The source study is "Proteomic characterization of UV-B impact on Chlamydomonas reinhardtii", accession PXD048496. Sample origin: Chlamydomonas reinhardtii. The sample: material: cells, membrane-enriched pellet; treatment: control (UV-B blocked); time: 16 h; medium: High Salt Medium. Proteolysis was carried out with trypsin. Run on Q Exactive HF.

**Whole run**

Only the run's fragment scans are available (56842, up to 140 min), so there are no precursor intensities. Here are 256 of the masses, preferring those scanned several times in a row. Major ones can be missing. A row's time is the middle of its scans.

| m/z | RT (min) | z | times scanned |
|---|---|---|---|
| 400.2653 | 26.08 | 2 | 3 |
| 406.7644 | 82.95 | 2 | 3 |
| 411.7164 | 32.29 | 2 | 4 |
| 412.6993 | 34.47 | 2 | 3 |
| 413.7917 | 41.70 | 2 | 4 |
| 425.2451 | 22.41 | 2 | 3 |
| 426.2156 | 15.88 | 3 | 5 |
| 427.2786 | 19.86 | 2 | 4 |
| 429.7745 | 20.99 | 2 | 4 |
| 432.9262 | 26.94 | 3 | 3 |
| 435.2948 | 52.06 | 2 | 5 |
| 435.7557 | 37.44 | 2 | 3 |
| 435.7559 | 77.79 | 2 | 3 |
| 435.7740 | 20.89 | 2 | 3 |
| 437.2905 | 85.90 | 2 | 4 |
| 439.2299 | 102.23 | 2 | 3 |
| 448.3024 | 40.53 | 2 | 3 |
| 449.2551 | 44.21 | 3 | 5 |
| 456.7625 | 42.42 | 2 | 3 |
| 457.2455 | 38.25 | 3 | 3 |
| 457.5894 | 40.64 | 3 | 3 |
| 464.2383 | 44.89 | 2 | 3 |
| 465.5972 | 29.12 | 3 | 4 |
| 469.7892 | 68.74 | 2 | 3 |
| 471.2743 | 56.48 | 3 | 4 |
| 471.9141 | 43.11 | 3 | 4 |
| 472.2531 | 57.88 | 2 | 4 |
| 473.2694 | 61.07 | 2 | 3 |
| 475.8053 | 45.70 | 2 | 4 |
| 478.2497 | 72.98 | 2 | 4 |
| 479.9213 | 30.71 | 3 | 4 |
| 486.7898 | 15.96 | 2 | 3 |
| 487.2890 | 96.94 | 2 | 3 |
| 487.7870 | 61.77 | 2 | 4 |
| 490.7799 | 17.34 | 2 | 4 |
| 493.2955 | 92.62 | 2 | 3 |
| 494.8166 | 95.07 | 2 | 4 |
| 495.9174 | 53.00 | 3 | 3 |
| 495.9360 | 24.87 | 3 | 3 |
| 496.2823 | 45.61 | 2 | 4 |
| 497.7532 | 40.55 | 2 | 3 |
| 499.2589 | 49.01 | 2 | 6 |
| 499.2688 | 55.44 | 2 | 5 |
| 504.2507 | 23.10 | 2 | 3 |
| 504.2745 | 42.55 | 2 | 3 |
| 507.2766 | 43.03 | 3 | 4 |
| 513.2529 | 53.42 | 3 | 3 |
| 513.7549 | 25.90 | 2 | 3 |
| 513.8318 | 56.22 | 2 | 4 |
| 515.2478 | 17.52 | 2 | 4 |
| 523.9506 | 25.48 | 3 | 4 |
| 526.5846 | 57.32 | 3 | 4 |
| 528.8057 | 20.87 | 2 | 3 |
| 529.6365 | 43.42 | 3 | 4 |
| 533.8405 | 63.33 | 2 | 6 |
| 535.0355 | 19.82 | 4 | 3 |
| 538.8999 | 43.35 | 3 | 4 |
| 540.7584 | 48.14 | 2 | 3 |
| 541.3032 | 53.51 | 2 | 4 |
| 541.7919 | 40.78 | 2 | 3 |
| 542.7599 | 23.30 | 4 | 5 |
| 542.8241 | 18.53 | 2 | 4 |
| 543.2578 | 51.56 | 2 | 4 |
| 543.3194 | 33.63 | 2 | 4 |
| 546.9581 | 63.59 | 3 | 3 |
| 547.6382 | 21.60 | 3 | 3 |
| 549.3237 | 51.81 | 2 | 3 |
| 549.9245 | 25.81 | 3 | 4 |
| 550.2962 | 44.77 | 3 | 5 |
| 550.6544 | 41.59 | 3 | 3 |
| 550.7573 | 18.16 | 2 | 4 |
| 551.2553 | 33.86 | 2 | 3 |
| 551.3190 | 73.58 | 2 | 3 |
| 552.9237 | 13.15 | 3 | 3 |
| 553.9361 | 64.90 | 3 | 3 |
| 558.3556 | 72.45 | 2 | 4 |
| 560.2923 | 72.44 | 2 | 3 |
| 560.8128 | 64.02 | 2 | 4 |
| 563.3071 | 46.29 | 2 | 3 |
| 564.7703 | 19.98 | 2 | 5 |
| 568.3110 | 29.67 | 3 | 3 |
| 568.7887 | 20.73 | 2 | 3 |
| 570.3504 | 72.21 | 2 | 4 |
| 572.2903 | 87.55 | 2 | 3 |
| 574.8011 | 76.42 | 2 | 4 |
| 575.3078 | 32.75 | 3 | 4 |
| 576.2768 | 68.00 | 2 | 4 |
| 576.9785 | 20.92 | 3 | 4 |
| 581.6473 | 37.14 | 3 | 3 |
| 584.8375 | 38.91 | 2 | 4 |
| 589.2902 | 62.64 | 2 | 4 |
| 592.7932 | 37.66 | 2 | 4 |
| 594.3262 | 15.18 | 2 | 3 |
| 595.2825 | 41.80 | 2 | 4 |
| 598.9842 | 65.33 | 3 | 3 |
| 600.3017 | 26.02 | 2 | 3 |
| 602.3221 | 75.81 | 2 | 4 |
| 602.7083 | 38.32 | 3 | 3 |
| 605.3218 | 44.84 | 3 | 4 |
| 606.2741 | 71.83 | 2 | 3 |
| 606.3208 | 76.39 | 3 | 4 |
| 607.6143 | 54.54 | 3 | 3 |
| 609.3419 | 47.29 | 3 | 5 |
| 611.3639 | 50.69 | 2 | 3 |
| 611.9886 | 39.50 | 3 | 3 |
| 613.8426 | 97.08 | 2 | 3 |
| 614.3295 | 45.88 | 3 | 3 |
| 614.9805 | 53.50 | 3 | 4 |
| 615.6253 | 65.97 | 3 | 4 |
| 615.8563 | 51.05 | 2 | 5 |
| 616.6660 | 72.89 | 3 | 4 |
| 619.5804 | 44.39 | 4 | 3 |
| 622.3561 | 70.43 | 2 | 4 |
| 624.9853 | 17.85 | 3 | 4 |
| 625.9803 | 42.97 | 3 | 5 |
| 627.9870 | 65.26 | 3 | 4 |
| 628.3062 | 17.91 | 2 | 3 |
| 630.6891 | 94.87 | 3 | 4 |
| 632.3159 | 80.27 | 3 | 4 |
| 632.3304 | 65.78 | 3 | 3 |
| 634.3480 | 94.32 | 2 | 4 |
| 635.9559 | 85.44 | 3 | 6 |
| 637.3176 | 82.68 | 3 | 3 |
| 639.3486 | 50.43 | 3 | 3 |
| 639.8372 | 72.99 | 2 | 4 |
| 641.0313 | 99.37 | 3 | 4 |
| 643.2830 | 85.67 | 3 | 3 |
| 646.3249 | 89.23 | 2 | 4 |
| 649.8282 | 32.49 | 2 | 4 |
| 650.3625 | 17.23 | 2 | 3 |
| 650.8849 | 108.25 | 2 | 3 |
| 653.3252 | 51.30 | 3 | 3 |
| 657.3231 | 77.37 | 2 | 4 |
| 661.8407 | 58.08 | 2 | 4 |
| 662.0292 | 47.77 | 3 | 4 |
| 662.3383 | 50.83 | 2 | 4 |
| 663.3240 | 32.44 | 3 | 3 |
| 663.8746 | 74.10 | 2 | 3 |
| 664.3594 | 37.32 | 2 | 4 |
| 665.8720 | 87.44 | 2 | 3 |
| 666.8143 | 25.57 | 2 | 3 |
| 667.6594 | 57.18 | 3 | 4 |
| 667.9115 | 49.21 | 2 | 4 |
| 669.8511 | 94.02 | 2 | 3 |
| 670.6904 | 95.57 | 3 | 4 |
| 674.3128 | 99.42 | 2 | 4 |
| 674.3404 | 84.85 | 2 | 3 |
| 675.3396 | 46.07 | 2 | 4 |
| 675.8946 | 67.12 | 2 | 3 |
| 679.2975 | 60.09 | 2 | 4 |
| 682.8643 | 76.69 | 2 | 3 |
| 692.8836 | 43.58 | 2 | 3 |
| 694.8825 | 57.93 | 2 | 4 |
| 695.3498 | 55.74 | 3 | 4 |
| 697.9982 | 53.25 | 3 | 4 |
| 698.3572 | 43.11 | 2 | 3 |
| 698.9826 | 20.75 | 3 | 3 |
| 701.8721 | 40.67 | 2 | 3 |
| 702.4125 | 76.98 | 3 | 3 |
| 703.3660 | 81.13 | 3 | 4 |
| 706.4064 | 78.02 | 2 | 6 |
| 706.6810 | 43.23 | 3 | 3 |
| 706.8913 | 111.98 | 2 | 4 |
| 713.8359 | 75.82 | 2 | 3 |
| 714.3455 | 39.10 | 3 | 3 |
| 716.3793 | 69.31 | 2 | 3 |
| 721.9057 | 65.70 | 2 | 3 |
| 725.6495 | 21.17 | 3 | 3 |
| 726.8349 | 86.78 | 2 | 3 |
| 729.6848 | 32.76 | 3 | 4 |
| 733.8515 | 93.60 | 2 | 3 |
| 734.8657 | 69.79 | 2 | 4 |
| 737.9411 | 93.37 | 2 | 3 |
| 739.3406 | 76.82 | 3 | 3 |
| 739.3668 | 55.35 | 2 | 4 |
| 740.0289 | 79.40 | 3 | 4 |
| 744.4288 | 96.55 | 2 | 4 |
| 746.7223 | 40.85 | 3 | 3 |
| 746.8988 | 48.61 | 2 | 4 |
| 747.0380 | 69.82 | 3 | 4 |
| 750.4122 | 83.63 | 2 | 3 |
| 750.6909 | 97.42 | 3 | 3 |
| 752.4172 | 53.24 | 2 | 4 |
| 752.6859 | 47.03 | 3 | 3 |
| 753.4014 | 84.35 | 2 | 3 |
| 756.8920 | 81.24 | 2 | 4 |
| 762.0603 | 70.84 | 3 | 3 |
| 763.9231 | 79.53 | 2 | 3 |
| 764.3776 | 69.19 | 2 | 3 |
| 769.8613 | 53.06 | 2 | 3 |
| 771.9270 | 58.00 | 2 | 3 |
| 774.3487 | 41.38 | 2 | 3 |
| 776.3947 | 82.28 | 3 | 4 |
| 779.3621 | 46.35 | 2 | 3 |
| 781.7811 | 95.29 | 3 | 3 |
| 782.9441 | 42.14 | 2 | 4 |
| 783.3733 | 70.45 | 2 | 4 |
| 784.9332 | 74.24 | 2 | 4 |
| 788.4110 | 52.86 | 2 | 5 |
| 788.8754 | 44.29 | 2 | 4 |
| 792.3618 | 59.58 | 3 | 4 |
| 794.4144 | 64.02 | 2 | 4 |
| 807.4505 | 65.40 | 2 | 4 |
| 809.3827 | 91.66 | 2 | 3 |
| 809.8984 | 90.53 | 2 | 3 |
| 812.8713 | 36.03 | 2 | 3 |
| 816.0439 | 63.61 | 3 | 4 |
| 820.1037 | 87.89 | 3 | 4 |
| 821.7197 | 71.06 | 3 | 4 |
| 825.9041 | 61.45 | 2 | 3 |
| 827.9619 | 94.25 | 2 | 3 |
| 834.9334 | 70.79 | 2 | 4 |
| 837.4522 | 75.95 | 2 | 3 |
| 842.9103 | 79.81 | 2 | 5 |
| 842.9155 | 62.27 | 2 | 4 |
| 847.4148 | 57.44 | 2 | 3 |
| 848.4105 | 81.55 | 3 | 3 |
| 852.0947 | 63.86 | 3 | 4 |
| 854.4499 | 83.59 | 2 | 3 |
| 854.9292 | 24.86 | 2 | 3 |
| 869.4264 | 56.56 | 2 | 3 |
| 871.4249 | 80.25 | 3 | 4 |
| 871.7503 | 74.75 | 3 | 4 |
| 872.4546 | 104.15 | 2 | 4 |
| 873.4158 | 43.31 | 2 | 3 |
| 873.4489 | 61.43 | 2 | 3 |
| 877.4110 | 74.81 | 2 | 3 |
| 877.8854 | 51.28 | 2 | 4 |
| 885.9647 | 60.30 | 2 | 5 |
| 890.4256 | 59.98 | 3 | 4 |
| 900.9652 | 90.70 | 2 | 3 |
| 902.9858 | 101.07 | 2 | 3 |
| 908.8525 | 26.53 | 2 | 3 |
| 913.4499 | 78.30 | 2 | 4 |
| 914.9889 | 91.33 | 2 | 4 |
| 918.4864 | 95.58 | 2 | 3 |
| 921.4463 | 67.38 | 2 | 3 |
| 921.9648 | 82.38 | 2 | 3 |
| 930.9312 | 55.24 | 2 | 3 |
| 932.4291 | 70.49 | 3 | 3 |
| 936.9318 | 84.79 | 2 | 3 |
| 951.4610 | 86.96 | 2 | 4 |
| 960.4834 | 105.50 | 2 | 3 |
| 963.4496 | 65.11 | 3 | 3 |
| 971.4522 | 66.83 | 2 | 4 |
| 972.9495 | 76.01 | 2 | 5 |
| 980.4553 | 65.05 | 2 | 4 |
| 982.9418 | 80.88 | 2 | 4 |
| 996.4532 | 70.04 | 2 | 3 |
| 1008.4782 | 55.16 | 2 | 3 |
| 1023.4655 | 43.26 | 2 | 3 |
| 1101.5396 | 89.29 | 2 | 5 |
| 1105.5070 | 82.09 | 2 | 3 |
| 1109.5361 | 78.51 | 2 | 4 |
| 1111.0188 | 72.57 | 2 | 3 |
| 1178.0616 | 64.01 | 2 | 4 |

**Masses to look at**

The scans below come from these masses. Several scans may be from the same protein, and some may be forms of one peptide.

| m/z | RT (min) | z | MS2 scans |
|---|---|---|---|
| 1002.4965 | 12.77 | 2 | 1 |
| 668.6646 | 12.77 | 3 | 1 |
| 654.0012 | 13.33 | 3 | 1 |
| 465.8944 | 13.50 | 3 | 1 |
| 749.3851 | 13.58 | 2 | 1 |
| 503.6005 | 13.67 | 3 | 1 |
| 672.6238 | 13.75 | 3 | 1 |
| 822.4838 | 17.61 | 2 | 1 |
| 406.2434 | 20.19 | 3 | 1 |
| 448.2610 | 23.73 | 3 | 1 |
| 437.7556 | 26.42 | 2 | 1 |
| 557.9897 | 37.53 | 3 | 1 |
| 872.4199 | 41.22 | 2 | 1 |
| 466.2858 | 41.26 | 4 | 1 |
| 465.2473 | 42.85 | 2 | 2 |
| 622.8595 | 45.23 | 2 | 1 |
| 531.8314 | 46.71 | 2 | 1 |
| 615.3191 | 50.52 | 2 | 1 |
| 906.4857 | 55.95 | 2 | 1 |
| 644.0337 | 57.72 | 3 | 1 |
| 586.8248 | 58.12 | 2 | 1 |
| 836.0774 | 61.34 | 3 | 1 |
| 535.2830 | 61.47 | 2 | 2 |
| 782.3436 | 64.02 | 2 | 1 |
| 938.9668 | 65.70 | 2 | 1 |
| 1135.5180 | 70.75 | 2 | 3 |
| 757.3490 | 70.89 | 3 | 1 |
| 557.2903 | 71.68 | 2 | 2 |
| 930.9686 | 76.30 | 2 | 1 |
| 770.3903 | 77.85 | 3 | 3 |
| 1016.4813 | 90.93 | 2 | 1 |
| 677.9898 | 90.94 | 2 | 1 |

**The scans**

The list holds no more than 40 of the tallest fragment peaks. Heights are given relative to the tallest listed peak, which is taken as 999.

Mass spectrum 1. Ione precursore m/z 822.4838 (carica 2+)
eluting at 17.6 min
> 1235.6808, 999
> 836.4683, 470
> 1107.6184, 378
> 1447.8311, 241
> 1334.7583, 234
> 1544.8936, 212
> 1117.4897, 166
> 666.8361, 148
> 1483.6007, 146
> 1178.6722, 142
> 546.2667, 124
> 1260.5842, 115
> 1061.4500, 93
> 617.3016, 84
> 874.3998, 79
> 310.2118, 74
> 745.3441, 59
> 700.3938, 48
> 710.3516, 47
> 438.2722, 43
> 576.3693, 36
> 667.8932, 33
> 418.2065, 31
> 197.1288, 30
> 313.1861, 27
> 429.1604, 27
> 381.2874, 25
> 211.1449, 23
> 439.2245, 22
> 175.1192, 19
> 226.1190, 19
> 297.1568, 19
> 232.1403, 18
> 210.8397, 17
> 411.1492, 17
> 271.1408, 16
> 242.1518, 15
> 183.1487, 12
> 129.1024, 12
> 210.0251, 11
Possible sequences:
#1 VPLVGAGTIPHRVEAK	good
Ion assignments:
1235.6808 → y12
836.4683 → y7
1107.6184 → y10
1447.8311 → y14
1334.7583 → y13
1544.8936 → y15
1178.6722 → y11
310.2118 → b3
438.2722 → int(PLVGA)
667.8932 → y13++
197.1288 → b2
211.1449 → int(PL)
183.1487 → int(PL-CO)
129.1024 → y1-H2O

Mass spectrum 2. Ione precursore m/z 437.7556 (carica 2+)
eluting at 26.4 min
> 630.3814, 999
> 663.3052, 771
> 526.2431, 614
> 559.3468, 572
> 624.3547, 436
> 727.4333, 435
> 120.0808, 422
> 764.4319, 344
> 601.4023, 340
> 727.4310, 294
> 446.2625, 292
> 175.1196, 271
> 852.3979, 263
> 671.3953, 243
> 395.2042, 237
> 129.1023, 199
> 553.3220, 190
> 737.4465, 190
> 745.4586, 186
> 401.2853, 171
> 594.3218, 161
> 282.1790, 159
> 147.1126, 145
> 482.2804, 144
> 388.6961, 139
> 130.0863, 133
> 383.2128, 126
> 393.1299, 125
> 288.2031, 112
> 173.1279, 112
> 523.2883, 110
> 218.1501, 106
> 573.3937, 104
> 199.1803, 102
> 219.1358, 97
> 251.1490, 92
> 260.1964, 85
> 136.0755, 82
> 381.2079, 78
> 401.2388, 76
Possible sequences:
#1 FPALVEAK	firm
Ion assignments:
630.3814 → y6
559.3468 → y5
727.4333 → y7
120.0808 → Imm-F
446.2625 → y4
129.1023 → y1-H2O
282.1790 → int(PAL)
147.1126 → y1
130.0863 → y1-NH3
218.1501 → y2

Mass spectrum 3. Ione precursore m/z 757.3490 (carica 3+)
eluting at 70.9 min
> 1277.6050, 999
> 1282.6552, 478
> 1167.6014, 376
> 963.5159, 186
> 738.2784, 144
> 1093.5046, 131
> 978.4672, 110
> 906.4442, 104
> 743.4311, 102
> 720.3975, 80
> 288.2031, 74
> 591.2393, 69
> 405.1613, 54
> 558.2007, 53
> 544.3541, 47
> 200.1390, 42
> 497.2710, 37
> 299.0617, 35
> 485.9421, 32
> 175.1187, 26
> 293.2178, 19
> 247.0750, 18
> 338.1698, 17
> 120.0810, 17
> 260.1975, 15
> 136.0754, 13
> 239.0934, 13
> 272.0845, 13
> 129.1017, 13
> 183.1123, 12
Possible sequences:
#1 SM[+15.9949]AADVM[+15.9949]AALPSDEEVFADLR	good
Ion assignments:
1277.6050 → y11
738.2784 → b7
1093.5046 → y9
720.3975 → y6
288.2031 → y2
591.2393 → b6
558.2007 → int(PSDEE)
175.1187 → y1
120.0810 → Imm-F

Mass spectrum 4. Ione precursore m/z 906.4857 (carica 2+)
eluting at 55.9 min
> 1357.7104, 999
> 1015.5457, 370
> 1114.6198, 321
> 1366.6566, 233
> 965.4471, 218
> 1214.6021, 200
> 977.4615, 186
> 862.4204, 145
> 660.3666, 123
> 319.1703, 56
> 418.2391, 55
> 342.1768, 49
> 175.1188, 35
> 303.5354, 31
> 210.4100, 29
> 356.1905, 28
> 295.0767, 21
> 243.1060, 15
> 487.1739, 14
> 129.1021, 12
Possible sequences:
#1 VAGNIDQVNQILEVGSR	firm
Ion assignments:
1357.7104 → y12
1015.5457 → y9
1114.6198 → y10
660.3666 → y6
319.1703 → y3
418.2391 → y4
342.1768 → b4
175.1188 → y1
356.1905 → int(NQI)
243.1060 → int(NQ)

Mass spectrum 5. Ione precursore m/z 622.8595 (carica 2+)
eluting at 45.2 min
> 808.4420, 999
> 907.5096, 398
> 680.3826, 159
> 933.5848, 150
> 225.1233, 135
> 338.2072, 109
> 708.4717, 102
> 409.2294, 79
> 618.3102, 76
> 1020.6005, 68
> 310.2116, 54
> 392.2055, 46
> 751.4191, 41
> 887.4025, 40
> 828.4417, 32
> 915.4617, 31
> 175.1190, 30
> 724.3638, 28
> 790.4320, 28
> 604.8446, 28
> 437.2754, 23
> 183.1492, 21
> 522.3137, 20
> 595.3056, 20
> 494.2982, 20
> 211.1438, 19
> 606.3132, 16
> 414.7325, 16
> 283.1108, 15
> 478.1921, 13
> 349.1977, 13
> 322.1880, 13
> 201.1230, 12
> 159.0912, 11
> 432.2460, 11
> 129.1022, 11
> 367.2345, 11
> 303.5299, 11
Possible sequences:
#1 [+27.9949]-VPLVGAGTIPHR	good
Ion assignments:
808.4420 → y8
907.5096 → y9
680.3826 → y6
225.1233 → b2
338.2072 → b3
409.2294 → y3
1020.6005 → y10
310.2116 → a3
392.2055 → y3-NH3
751.4191 → y7
175.1190 → y1
790.4320 → y8-H2O
437.2754 → b4
183.1492 → int(PL-CO)
522.3137 → y4
494.2982 → b5
211.1438 → int(PL)
367.2345 → int(PLVG)

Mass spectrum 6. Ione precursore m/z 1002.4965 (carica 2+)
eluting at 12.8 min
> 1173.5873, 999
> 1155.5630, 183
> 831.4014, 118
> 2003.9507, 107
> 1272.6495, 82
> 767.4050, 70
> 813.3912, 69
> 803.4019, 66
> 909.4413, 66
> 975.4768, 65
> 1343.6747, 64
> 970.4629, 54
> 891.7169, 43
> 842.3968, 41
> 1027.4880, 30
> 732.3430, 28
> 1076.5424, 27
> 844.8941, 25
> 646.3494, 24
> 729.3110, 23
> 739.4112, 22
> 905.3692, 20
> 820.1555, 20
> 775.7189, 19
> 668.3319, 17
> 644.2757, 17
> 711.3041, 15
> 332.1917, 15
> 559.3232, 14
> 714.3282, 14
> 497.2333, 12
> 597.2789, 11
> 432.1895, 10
Possible sequences:
#1 [+27.9949]-KSGVNM[+15.9949]AVPTGGSQSNIQGK	tentative
Ion assignments:
1173.5873 → y12
1155.5630 → y12-H2O
831.4014 → b8
1272.6495 → y13
767.4050 → b8-CH4SO
813.3912 → b8-H2O
803.4019 → a8
975.4768 → y10
1343.6747 → y14
732.3430 → b7
1076.5424 → y11
646.3494 → y6
668.3319 → b7-CH4SO
644.2757 → b6-NH3
332.1917 → y3
559.3232 → y5
714.3282 → b7-H2O
497.2333 → b5-NH3
432.1895 → int(VNM[+15.9949]A)

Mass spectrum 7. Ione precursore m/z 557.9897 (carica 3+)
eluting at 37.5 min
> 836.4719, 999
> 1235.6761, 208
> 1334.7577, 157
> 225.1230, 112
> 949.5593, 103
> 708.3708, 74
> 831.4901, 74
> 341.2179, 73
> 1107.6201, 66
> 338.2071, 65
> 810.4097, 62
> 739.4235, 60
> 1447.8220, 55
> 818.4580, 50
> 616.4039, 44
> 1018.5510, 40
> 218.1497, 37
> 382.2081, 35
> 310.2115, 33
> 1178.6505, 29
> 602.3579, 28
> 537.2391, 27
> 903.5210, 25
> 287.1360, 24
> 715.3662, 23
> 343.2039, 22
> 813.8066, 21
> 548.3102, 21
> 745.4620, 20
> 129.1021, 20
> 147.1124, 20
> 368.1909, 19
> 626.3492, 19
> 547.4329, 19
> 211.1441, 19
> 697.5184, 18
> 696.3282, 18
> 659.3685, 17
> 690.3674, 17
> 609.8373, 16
Against scan 1, the neutral mass is about 27.99 Da heavier. The peaks in common include scan 1's y10, y11, y12, y13 and y14. Shifted by that mass: that scan's b2 to 225.1230, b3 to 338.2071.
Possible sequences:
#1 [+27.9949]-VPLVGAGTIPHRVEAK	fair
Ion assignments:
836.4719 → b9
1235.6761 → y12
1334.7577 → y13
225.1230 → b2
949.5593 → y8
341.2179 → int(LVGA)
1107.6201 → y10
338.2071 → b3
739.4235 → y6
1447.8220 → y14
818.4580 → y7-H2O
218.1497 → y2
310.2115 → a3
1178.6505 → y11
602.3579 → y5
287.1360 → int(GAGT)
129.1021 → y1-H2O
147.1124 → y1
211.1441 → int(PL)
659.3685 → y13-NH3++
690.3674 → int(PHRVEA)
609.8373 → y12-NH3++

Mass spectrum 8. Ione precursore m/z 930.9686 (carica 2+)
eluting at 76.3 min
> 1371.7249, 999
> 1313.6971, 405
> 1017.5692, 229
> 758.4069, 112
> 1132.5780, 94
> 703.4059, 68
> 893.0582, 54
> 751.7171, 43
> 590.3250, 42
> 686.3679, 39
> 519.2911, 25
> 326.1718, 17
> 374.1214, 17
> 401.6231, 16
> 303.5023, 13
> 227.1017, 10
Possible sequences:
#1 C[+57.0215]VMVPAADGTGVLAGSSIR	good
Ion assignments:
1371.7249 → y15
1017.5692 → y11
1132.5780 → y12
703.4059 → y7
590.3250 → y6
686.3679 → y15++
519.2911 → y5

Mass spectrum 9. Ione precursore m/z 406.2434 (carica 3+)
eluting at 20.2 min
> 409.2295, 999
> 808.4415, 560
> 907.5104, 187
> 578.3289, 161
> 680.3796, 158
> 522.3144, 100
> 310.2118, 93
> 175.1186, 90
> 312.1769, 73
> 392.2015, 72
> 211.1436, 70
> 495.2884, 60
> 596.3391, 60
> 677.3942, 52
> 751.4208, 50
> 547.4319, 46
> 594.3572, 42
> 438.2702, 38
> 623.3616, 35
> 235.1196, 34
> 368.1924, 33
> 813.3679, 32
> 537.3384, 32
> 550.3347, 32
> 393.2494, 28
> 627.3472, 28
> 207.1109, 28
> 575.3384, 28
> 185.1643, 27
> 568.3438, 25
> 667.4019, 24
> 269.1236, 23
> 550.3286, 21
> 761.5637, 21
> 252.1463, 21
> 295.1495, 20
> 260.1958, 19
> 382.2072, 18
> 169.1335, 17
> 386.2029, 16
Against scan 5, the neutral mass is about 28.00 Da lighter. Shared peaks include that scan's y1, y3, y4, y6, y7, y8 and y9. Moved by the same mass: scan 5's b3 to 310.2118.
Possible sequences:
#1 VPLVGAGTIPHR	firm
Ion assignments:
409.2295 → y3
808.4415 → y8
907.5104 → y9
680.3796 → y6
522.3144 → y4
310.2118 → b3
175.1186 → y1
312.1769 → y2
392.2015 → y3-NH3
211.1436 → int(PL)
495.2884 → int(PLVGAG)
677.3942 → b8-H2O
751.4208 → y7
594.3572 → b7
438.2702 → int(PLVGA)
623.3616 → y5
235.1196 → int(PH)
537.3384 → b6
295.1495 → y2-NH3
169.1335 → a2

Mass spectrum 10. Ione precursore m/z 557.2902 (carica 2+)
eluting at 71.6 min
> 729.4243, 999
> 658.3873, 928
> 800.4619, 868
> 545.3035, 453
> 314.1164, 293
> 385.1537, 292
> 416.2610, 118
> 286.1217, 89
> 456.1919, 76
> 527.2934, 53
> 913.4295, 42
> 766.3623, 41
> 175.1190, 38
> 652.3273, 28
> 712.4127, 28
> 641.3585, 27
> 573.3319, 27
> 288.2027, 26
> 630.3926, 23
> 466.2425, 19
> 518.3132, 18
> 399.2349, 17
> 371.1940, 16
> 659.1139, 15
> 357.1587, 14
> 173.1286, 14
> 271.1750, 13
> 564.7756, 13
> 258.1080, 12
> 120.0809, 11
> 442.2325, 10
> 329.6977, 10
Possible sequences:
#1 C[+39.9949]AVAALEQLR	fair
Ion assignments:
729.4243 → y6
658.3873 → y5
800.4619 → y7
545.3035 → y4
314.1164 → b3
385.1537 → b4
416.2610 → y3
286.1217 → a3
456.1919 → b5
527.2934 → y4-H2O
175.1190 → y1
641.3585 → y5-NH3
288.2027 → y2
399.2349 → y3-NH3
371.1940 → int(LEQ)
357.1587 → a4
271.1750 → y2-NH3
258.1080 → int(EQ)
442.2325 → int(ALEQ)
329.6977 → y5++

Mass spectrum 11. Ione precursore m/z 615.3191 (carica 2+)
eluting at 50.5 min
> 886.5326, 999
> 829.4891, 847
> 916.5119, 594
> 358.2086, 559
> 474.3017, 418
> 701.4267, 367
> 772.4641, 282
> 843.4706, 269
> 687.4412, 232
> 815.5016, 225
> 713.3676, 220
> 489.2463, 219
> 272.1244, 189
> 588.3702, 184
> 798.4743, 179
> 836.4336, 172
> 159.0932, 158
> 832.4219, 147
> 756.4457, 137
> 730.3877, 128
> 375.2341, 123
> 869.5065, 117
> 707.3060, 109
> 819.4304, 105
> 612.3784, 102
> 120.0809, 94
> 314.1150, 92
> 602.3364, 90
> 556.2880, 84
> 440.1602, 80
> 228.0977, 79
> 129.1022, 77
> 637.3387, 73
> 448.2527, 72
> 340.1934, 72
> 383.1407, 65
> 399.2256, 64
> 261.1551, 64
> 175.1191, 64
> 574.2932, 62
Possible sequences:
#1 C[+39.9949]VASGANIVLSR	fair
Ion assignments:
829.4891 → y8
916.5119 → y9
358.2086 → y3-NH3
474.3017 → y4
701.4267 → y6
772.4641 → y7
375.2341 → y3
314.1150 → b3
440.1602 → b5-H2O
383.1407 → b4-H2O
175.1191 → y1

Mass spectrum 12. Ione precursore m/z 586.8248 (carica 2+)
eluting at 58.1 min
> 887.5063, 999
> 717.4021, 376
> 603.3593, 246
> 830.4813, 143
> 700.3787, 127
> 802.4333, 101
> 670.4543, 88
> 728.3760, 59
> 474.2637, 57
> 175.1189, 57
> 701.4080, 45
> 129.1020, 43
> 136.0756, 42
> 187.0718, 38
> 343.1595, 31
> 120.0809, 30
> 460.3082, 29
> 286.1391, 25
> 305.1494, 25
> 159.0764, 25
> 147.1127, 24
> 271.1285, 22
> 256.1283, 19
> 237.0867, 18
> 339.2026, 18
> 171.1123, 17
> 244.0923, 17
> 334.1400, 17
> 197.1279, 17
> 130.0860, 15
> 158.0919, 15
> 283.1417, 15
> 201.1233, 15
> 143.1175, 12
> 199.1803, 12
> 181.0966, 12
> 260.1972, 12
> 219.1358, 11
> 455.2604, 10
Possible sequences:
#1 DAVGINPFAIR	firm
Ion assignments:
887.5063 → y8
717.4021 → y6
603.3593 → y5
830.4813 → y7
700.3787 → y6-NH3
175.1189 → y1
187.0718 → b2
343.1595 → b4
120.0809 → Imm-F
286.1391 → b3
159.0764 → a2
171.1123 → int(AV)
158.0919 → y1-NH3
143.1175 → int(AV-CO)

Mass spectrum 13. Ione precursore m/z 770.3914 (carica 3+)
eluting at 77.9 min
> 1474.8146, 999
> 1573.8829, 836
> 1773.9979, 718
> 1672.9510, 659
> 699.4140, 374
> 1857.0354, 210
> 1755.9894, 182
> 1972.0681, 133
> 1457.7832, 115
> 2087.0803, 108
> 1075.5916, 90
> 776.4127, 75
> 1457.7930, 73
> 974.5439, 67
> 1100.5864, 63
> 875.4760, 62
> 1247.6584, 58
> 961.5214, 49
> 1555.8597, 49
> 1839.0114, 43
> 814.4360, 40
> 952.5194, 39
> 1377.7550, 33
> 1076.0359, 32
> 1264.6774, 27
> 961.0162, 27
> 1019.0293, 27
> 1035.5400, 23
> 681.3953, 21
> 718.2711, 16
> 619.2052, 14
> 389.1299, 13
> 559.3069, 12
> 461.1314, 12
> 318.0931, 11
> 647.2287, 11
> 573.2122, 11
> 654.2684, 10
Possible sequences:
#1 ASDDM[+15.9949]TVVPLFFRDPVQISR	firm
Ion assignments:
1474.8146 → y12
1573.8829 → y13
1773.9979 → y15
1672.9510 → y14
699.4140 → y6
1857.0354 → y16-CH4SO
1755.9894 → y15-H2O
1972.0681 → y17-CH4SO
2087.0803 → y18-CH4SO
776.4127 → int(PLFFRD)
1457.7930 → y12-NH3
1100.5864 → y9-NH3
1247.6584 → y10-NH3
961.5214 → y16++ M+1
1555.8597 → y13-H2O
814.4360 → y7
1377.7550 → y11
1264.6774 → y10
961.0162 → y16++
718.2711 → b7-H2O
619.2052 → b6-H2O
389.1299 → b4
559.3069 → y9++
318.0931 → int(SDD)
573.2122 → b6-CH4SO

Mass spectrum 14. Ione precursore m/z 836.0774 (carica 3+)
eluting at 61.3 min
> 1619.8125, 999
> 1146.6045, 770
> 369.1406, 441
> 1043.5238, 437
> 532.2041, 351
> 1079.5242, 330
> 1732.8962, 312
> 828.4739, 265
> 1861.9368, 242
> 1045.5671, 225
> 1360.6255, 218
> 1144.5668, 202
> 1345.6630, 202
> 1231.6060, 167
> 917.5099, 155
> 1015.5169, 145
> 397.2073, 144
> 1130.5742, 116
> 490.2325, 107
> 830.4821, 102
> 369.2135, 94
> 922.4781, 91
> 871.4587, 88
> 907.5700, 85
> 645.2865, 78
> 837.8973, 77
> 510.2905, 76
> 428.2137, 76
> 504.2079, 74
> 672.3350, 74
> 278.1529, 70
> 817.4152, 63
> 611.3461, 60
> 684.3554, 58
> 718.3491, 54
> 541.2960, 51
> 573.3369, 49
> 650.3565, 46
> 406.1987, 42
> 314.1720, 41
Possible sequences:
#1 [-17.0265]-QEQYLEIPSDKIEFNKAPDMK	good
Ion assignments:
1619.8125 → y14
369.1406 → b3
532.2041 → b4
1079.5242 → y9
1732.8962 → y15
1861.9368 → y16
490.2325 → y4
645.2865 → b5
428.2137 → int(PSDK)
504.2079 → a4
672.3350 → y6-NH3
278.1529 → y2
541.2960 → int(PSDKI)
406.1987 → int(YLE)

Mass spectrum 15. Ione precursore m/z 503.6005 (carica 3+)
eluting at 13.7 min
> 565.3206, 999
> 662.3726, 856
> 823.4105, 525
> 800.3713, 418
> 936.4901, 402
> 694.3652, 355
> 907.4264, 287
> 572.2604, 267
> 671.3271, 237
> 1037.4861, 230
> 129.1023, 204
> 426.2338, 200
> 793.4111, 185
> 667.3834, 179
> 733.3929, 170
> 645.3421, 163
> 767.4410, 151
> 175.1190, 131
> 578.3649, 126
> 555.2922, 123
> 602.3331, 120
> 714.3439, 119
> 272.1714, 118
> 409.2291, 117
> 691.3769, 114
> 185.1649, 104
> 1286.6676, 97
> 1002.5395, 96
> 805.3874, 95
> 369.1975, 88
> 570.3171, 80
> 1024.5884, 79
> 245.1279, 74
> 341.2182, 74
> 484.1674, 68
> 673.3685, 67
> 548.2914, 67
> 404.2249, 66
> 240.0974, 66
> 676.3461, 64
Possible sequences:
#1 EAKPFIEEGVHPR	firm
Ion assignments:
565.3206 → y5
823.4105 → y7
936.4901 → y8
694.3652 → y6
426.2338 → b4
175.1190 → y1
555.2922 → b5-H2O
272.1714 → y2
409.2291 → y3
805.3874 → y7-H2O
245.1279 → int(PF)
548.2914 → y5-NH3
676.3461 → y6-H2O

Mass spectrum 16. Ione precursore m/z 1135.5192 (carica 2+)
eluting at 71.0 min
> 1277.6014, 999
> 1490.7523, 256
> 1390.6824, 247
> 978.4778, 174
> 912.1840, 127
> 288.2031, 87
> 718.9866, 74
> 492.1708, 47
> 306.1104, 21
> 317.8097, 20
Possible sequences:
#1 SM[+15.9949]AADVM[+15.9949]AALPSDEEVFADLR	good
Ion assignments:
1277.6014 → y11
1390.6824 → y12
978.4778 → y8
288.2031 → y2
492.1708 → b5
306.1104 → b3

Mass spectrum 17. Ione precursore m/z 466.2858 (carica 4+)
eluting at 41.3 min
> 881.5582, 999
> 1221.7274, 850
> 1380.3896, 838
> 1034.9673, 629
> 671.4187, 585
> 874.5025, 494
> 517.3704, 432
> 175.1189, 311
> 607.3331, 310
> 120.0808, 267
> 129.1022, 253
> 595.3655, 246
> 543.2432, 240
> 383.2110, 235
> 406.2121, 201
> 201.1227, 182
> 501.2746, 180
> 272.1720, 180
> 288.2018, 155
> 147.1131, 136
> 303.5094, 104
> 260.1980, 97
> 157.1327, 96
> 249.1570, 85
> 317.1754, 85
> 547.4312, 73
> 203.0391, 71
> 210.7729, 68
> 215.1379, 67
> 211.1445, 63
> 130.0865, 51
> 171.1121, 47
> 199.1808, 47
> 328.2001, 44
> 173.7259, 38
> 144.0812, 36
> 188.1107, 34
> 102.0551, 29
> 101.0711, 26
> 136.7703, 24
Possible sequences:
#1 SLAALGKPDKPLQLAALR	good
Ion assignments:
881.5582 → y8
1221.7274 → y11
671.4187 → y6
175.1189 → y1
201.1227 → b2
288.2018 → y2
101.0711 → Imm-Q

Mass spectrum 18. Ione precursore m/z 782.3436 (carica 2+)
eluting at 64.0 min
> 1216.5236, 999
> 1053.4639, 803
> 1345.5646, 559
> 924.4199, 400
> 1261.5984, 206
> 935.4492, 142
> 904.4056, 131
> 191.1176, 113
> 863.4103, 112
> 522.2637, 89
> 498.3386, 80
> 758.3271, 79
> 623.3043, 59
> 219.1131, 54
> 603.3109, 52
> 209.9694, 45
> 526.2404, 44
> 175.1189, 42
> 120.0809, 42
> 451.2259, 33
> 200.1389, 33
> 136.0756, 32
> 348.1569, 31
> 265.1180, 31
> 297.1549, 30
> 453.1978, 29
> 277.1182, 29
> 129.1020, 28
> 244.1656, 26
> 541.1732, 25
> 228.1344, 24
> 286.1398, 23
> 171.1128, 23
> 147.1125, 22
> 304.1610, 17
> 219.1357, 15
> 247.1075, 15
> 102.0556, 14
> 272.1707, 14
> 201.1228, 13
Possible sequences:
#1 AFEYED[-18.0106]GFTAFER	good
Ion assignments:
1216.5236 → y10
1053.4639 → y9
1345.5646 → y11
924.4199 → y8
191.1176 → a2
522.2637 → y4
219.1131 → b2
175.1189 → y1
120.0809 → Imm-F
451.2259 → y3
136.0756 → Imm-Y
348.1569 → b3
277.1182 → int(FE)
304.1610 → y2
102.0556 → Imm-E

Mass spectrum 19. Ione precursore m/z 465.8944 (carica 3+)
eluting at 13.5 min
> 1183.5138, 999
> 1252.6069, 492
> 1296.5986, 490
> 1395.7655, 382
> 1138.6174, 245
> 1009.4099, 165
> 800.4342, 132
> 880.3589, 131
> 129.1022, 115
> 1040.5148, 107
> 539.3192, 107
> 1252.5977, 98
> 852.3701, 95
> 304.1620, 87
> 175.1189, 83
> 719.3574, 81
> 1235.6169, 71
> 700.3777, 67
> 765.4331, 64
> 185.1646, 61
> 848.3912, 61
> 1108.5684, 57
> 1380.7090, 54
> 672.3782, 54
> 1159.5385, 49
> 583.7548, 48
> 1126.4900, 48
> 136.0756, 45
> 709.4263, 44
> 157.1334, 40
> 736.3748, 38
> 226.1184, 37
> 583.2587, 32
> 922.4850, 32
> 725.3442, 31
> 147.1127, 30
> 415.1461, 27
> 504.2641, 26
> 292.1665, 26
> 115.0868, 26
Possible sequences:
#1 VLGTC[+57.0215]ERFEER	firm
Ion assignments:
1183.5138 → y9
1296.5986 → y10
304.1620 → y2
175.1189 → y1
185.1646 → a2
848.3912 → y6-NH3
583.7548 → y9-NH3++
1126.4900 → y8
736.3748 → y5
583.2587 → y9-H2O++

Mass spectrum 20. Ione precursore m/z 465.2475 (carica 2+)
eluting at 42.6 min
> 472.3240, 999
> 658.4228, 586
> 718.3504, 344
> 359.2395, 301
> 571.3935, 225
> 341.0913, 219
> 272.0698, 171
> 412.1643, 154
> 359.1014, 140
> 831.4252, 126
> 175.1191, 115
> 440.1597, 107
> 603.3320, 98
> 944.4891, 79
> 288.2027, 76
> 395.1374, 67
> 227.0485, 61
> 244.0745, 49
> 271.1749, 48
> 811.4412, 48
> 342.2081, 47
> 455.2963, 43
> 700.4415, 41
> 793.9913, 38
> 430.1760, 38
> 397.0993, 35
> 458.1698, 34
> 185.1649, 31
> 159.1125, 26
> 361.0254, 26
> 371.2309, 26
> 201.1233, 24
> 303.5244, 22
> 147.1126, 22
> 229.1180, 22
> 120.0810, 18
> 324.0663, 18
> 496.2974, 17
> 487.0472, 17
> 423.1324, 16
Possible sequences:
#1 C[+57.0215]Q[-17.0265]SVLAIR	good
Ion assignments:
472.3240 → y4
658.4228 → y6
359.2395 → y3
571.3935 → y5
341.0913 → b3-H2O
272.0698 → b2
359.1014 → b3
175.1191 → y1
440.1597 → b4-H2O
288.2027 → y2
244.0745 → a2
271.1749 → y2-NH3
455.2963 → y4-NH3
430.1760 → a4
458.1698 → b4
371.2309 → int(SVLA)

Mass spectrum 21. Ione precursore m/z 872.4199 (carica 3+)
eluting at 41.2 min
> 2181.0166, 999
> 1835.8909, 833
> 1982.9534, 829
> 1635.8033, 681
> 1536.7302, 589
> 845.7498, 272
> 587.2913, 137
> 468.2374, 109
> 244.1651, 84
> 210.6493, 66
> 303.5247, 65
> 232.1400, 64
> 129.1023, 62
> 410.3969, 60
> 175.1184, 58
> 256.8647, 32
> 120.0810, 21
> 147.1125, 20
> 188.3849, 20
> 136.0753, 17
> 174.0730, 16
Possible sequences:
#1 ELKDM[+15.9949]FAEVGGVDRADVVTGYDGR	good
Ion assignments:
2181.0166 → y21-CH4SO
1835.8909 → y18
1982.9534 → y19
1635.8033 → y16
1536.7302 → y15
232.1400 → y2
175.1184 → y1
120.0810 → Imm-F
136.0753 → Imm-Y

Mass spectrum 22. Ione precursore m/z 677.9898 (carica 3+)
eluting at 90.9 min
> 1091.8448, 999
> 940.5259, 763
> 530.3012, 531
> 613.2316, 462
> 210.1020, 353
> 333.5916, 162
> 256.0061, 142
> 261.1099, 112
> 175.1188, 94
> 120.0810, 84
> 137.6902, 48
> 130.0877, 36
Possible sequences:
#1 [-17.0265]-QLC[+57.0215]NNAGFDATDVLNQLR	tentative
Ion assignments:
940.5259 → y8-H2O
530.3012 → y4
613.2316 → b5
175.1188 → y1
120.0810 → Imm-F

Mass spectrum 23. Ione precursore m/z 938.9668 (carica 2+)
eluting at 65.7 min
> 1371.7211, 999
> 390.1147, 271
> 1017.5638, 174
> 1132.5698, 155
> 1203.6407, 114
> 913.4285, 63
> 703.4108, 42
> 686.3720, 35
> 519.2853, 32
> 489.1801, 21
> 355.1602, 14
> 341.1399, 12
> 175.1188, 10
Compared with scan 8, the neutral mass is about 16.00 Da heavier. The peaks in common include that scan's y5, y7, y11, y15 and y15++.
Possible sequences:
#1 C[+57.0215]VM[+15.9949]VPAADGTGVLAGSSIR	good
Ion assignments:
1371.7211 → y15
1017.5638 → y11
1203.6407 → y13
703.4108 → y7
686.3720 → y15++
519.2853 → y5
355.1602 → int(PAAD)
175.1188 → y1

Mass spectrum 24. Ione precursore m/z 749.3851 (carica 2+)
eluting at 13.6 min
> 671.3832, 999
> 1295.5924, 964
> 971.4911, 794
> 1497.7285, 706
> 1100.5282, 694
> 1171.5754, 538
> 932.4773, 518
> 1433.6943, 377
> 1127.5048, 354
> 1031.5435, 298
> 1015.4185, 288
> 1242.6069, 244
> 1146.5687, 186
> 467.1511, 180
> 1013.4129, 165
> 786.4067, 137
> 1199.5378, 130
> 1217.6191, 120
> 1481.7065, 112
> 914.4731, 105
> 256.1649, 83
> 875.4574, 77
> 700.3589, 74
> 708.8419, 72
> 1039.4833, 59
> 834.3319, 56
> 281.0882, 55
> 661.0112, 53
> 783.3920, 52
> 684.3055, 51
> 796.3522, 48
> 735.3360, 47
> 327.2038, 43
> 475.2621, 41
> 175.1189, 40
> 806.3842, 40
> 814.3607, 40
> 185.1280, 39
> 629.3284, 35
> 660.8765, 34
Possible sequences:
#1 LAAAAEGQDPVAASAR	firm
Ion assignments:
671.3832 → y7
971.4911 → y10
1100.5282 → y11
1171.5754 → y12
1242.6069 → y13
786.4067 → y8
914.4731 → y9
256.1649 → b3
327.2038 → b4
475.2621 → y5
175.1189 → y1
185.1280 → b2

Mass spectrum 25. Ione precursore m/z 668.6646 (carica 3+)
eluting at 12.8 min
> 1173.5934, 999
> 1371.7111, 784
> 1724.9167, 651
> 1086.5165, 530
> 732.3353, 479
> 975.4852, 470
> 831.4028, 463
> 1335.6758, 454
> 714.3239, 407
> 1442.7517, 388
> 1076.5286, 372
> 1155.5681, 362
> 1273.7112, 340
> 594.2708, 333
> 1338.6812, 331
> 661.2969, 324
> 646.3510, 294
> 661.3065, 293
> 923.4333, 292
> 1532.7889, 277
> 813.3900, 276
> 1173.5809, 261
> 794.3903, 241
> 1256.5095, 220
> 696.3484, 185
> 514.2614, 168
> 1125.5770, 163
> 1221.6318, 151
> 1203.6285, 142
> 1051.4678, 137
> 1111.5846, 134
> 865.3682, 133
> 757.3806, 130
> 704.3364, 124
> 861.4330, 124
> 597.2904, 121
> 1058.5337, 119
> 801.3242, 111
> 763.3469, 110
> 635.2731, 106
Possible sequences:
#1 [+27.9949]-KSGVNM[+15.9949]AVPTGGSQSNIQGK	tentative
Ion assignments:
1086.5165 → b11
732.3353 → b7
975.4852 → y10
831.4028 → b8
714.3239 → b7-H2O
1076.5286 → y11
1155.5681 → y12-H2O
661.2969 → b6
646.3510 → y6
813.3900 → b8-H2O
1173.5809 → y12
514.2614 → b5
757.3806 → y7-NH3
704.3364 → a7
861.4330 → y8
1058.5337 → y11-H2O

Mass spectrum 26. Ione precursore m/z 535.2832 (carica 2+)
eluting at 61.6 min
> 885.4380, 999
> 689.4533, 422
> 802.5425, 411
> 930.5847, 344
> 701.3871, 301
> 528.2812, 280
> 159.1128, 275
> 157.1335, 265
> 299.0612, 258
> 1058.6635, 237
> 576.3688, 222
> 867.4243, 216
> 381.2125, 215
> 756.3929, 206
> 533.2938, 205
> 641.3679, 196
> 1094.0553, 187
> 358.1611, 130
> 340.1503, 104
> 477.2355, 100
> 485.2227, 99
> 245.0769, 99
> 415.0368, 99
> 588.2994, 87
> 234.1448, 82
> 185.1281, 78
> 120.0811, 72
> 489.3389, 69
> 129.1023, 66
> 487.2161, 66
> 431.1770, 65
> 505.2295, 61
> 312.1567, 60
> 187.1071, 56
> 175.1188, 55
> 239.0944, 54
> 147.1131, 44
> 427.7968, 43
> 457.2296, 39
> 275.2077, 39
Possible sequences:
#1 AIEDLFFSK	firm
Ion assignments:
885.4380 → y7
528.2812 → y4
157.1335 → a2
867.4243 → y7-H2O
381.2125 → y3
756.3929 → y6
641.3679 → y5
358.1611 → int(IED)
340.1503 → int(IED-H2O)
234.1448 → y2
185.1281 → b2
120.0811 → Imm-F
129.1023 → y1-H2O
505.2295 → int(EDLF)
147.1131 → y1

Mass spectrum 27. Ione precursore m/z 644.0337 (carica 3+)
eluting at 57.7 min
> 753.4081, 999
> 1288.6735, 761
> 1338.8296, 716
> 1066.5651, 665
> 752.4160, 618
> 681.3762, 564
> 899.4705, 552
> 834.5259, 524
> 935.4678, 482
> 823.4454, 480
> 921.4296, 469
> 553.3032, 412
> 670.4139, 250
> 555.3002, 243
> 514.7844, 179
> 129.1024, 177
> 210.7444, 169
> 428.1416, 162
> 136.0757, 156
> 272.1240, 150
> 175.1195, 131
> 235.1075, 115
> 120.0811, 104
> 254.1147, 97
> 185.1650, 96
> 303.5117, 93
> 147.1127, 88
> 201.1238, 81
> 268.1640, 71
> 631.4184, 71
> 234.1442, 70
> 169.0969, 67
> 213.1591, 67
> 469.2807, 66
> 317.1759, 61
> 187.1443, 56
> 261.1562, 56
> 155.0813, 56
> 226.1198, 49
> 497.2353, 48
Possible sequences:
#1 IVPAPSSLVAATAAGAAGLHR	good
Ion assignments:
1066.5651 → y12
752.4160 → y8
681.3762 → y7
823.4454 → y9
272.1240 → int(PSS)
175.1195 → y1
254.1147 → int(PSS-H2O)
185.1650 → a2
268.1640 → int(VPA)
213.1591 → b2

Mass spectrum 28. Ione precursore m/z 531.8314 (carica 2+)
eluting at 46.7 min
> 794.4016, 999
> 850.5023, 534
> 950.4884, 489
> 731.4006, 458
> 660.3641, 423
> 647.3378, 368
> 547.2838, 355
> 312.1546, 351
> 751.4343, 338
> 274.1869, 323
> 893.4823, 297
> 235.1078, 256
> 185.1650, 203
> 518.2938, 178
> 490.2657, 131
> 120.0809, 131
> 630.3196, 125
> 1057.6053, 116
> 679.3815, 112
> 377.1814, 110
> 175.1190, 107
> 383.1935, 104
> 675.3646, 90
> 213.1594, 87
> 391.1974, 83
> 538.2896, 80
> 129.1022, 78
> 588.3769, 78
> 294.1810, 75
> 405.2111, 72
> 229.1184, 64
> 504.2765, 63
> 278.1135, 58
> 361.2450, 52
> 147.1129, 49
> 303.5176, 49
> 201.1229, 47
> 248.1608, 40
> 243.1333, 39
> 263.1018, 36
Possible sequences:
#1 VLVYNLITK	firm
Ion assignments:
850.5023 → y7
751.4343 → y6
185.1650 → a2
213.1594 → b2
129.1022 → y1-H2O
588.3769 → y5
361.2450 → y3
147.1129 → y1
248.1608 → y2
Probably mixed in: LGVFELTER/2 at m/z 532.29, with y1 175.1190, y3 405.2111, y4 518.2938, y5 647.3378, y6 794.4016, y8 950.4884

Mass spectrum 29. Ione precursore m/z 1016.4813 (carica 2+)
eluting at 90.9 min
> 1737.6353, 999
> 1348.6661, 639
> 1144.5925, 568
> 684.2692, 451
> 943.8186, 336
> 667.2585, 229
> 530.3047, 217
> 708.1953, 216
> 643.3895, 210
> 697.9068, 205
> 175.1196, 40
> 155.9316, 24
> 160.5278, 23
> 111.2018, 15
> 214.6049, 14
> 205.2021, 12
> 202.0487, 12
Possible sequences:
#1 [-17.0265]-QLC[+57.0215]NNAGFDATDVLNQLR	good
Ion assignments:
1348.6661 → y12
1144.5925 → y10
684.2692 → b6
667.2585 → b6-NH3
530.3047 → y4
643.3895 → y5
175.1196 → y1

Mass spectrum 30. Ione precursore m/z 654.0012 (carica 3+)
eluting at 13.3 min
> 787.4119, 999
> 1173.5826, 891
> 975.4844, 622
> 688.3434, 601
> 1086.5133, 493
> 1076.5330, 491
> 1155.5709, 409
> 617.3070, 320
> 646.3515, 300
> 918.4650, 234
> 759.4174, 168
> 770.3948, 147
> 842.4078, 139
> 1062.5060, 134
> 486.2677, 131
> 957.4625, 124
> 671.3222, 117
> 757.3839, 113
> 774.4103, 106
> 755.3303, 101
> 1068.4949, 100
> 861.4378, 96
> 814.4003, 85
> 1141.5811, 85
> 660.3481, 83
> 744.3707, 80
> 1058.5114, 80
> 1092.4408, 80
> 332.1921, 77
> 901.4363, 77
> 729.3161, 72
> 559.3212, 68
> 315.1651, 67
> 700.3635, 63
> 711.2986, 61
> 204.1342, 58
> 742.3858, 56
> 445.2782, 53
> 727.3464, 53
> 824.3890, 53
Possible sequences:
#1 KSGVNMAVPTGGSQSNIQGK	firm
Ion assignments:
787.4119 → b8
1173.5826 → y12
975.4844 → y10
688.3434 → b7
1076.5330 → y11
1155.5709 → y12-H2O
617.3070 → b6
646.3515 → y6
918.4650 → y9
759.4174 → a8
486.2677 → b5
671.3222 → b7-NH3
757.3839 → y7-NH3
774.4103 → y7
861.4378 → y8
660.3481 → a7
332.1921 → y3
901.4363 → y9-NH3
559.3212 → y5
315.1651 → y3-NH3
204.1342 → y2
445.2782 → y4

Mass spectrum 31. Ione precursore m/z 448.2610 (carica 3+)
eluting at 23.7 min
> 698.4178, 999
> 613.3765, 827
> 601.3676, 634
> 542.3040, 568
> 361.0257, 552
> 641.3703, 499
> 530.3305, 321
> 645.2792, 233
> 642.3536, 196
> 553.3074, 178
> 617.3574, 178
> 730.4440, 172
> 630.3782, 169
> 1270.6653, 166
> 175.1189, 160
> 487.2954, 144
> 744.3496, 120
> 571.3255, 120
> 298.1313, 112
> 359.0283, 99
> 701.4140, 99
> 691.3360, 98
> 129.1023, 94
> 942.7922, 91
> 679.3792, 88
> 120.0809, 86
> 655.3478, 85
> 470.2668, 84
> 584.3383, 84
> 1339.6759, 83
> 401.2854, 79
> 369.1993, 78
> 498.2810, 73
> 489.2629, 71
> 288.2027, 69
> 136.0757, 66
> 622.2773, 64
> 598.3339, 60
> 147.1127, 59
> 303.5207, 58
Possible sequences:
#1 AREITAAGIEALK	firm
Ion assignments:
542.3040 → b11++
642.3536 → b6
553.3074 → b5-H2O
630.3782 → y6
571.3255 → b5
701.4140 → y7
129.1023 → y1-H2O
470.2668 → b4
147.1127 → y1
Probably mixed in: IRNTGVPAELLR/3 at m/z 446.93, with y1 175.1189, y2 288.2027, y3 401.2854, y4 530.3305, y5 601.3676, b6 641.3703, y6 698.4178

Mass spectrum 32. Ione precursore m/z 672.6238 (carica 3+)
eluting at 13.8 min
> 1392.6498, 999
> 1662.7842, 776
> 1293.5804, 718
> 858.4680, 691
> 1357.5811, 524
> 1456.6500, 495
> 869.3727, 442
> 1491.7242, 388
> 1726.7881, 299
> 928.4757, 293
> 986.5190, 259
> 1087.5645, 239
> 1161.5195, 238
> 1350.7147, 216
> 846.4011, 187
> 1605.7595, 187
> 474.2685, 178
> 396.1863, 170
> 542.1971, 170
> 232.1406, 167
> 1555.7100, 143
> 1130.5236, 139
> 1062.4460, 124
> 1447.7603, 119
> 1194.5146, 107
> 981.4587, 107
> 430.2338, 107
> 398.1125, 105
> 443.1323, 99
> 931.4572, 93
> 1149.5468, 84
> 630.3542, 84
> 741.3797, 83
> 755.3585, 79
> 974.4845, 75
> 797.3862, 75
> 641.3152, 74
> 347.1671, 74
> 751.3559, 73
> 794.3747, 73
Possible sequences:
#1 EC[+57.0215]GNVVYTNVM[+15.9949]RDDDGR	good
Ion assignments:
1392.6498 → y12-CH4SO
1662.7842 → y15-CH4SO
1293.5804 → y11-CH4SO
1357.5811 → y11
1456.6500 → y12
1491.7242 → y13-CH4SO
1726.7881 → y15
1605.7595 → y14-CH4SO
542.1971 → b5-H2O
232.1406 → y2
1555.7100 → y13
1130.5236 → y10-CH4SO
1194.5146 → y10
443.1323 → b4-H2O
347.1671 → y3

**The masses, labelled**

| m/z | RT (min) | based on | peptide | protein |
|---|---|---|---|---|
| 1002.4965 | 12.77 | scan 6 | [+27.9949]-KSGVNM[+15.9949]AVPTGGSQSNIQGK (only a guess) | Uncharacterized protein (A0A2K3E0A7), if the peptide is right |
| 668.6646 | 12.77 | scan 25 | [+27.9949]-KSGVNM[+15.9949]AVPTGGSQSNIQGK (only a guess) | Uncharacterized protein (A0A2K3E0A7), if the peptide is right |
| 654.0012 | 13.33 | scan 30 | KSGVNMAVPTGGSQSNIQGK | Uncharacterized protein (A0A2K3E0A7) |
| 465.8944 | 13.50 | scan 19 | VLGTC[+57.0215]ERFEER | T-complex protein 1 subunit eta (A0A2K3E6E9) |
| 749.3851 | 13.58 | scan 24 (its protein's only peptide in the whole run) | LAAAAEGQDPVAASAR | RING-type domain-containing protein (A0A2K3CMU6) (rests on one peptide) |
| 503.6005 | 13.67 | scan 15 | EAKPFIEEGVHPR | T-complex protein 1 subunit eta (A0A2K3E6E9) |
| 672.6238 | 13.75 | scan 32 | EC[+57.0215]GNVVYTNVM[+15.9949]RDDDGR | GBP1 |
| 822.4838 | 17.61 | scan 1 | VPLVGAGTIPHRVEAK | Uncharacterized protein (A8J8M5) |
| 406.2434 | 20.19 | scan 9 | VPLVGAGTIPHR | Uncharacterized protein (A8J8M5) |
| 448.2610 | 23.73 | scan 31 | AREITAAGIEALK | phosphoglycerate mutase (2,3-diphosphoglycerate-independent) (A8HVU5) |
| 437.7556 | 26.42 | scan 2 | FPALVEAK | Uncharacterized protein (A0A2K3CSK3) |
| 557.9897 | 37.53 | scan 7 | [+27.9949]-VPLVGAGTIPHRVEAK (uncertain) | Uncharacterized protein (A8J8M5), if the peptide is right |
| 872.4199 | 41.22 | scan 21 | ELKDM[+15.9949]FAEVGGVDRADVVTGYDGR | GBP1 |
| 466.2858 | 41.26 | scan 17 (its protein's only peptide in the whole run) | SLAALGKPDKPLQLAALR | Signal recognition particle receptor subunit beta (A8JII1) (rests on one peptide) |
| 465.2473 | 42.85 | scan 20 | C[+57.0215]Q[-17.0265]SVLAIR | Uncharacterized protein (A0A2K3E0A7) |
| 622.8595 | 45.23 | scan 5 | [+27.9949]-VPLVGAGTIPHR | Uncharacterized protein (A8J8M5) |
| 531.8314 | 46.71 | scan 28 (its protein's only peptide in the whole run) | VLVYNLITK | IFT122 (rests on one peptide) |
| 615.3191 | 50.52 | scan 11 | C[+39.9949]VASGANIVLSR (uncertain) | T-complex protein 1 subunit eta (A0A2K3E6E9), if the peptide is right |
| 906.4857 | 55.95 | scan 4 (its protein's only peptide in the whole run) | VAGNIDQVNQILEVGSR | COP9 signalosome complex subunit 2 (A0A2K3E6P1) (rests on one peptide) |
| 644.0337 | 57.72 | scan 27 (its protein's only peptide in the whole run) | IVPAPSSLVAATAAGAAGLHR | Uncharacterized protein (A0A2K3DHS8) (rests on one peptide) |
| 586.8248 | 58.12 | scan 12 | DAVGINPFAIR | J domain-containing protein (A0A2K3DT94) |
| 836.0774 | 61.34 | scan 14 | [-17.0265]-QEQYLEIPSDKIEFNKAPDMK | phosphoglycerate mutase (2,3-diphosphoglycerate-independent) (A8HVU5) |
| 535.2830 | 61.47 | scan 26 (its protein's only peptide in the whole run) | AIEDLFFSK | Uncharacterized protein (A0A2K3E3K1) (rests on one peptide) |
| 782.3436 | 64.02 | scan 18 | AFEYED[-18.0106]GFTAFER | phosphoglycerate mutase (2,3-diphosphoglycerate-independent) (A8HVU5) |
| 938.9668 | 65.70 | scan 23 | C[+57.0215]VM[+15.9949]VPAADGTGVLAGSSIR | Uncharacterized protein (A8J8M5) |
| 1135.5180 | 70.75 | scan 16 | SM[+15.9949]AADVM[+15.9949]AALPSDEEVFADLR | Uncharacterized protein (A8J8M5) |
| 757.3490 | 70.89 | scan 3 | SM[+15.9949]AADVM[+15.9949]AALPSDEEVFADLR | Uncharacterized protein (A8J8M5) |
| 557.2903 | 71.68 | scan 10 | C[+39.9949]AVAALEQLR (uncertain) | Uncharacterized protein (A8J8M5), if the peptide is right |
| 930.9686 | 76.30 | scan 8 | C[+57.0215]VMVPAADGTGVLAGSSIR | Uncharacterized protein (A8J8M5) |
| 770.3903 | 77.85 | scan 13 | ASDDM[+15.9949]TVVPLFFRDPVQISR | Uncharacterized protein (A0A2K3E0A7) |
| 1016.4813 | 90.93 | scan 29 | [-17.0265]-QLC[+57.0215]NNAGFDATDVLNQLR | T-complex protein 1 subunit eta (A0A2K3E6E9) |
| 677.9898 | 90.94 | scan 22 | [-17.0265]-QLC[+57.0215]NNAGFDATDVLNQLR (uncertain) | T-complex protein 1 subunit eta (A0A2K3E6E9), if the peptide is right |

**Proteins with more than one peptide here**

- Scans 1, 3, 5, 8, 9, 16 and 23: 4 peptides of Uncharacterized protein (CHLRE_16g659950v5, A8J8M5). These scans cover residues 229-249, 576-591 and 597-615 of its 673 residues. Scans 7 and 10 may belong here too.
- Scans 13, 20 and 30: 3 peptides of Uncharacterized protein (CHLRE_02g077850v5, A0A2K3E0A7). These scans cover residues 634-653, 699-706 and 711-730 of its 783 residues. Scans 6 and 25 may belong here too.
- Scans 14, 18 and 31: 3 peptides of phosphoglycerate mutase (2,3-diphosphoglycerate-independent) (CHLRE_06g272050v5, A8HVU5). These scans cover residues 365-377 and 452-485 of its 626 residues.
- Scans 15, 19 and 29: 3 peptides of T-complex protein 1 subunit eta (CHLRE_01g026550v5, A0A2K3E6E9). These scans cover residues 111-123, 346-356 and 453-470 of its 567 residues. Scans 11 and 22 may belong here too.
- Scans 21 and 32: 2 peptides of Gbp1p (GBP1, Q39568). These scans cover residues 33-49 and 158-181 of its 221 residues.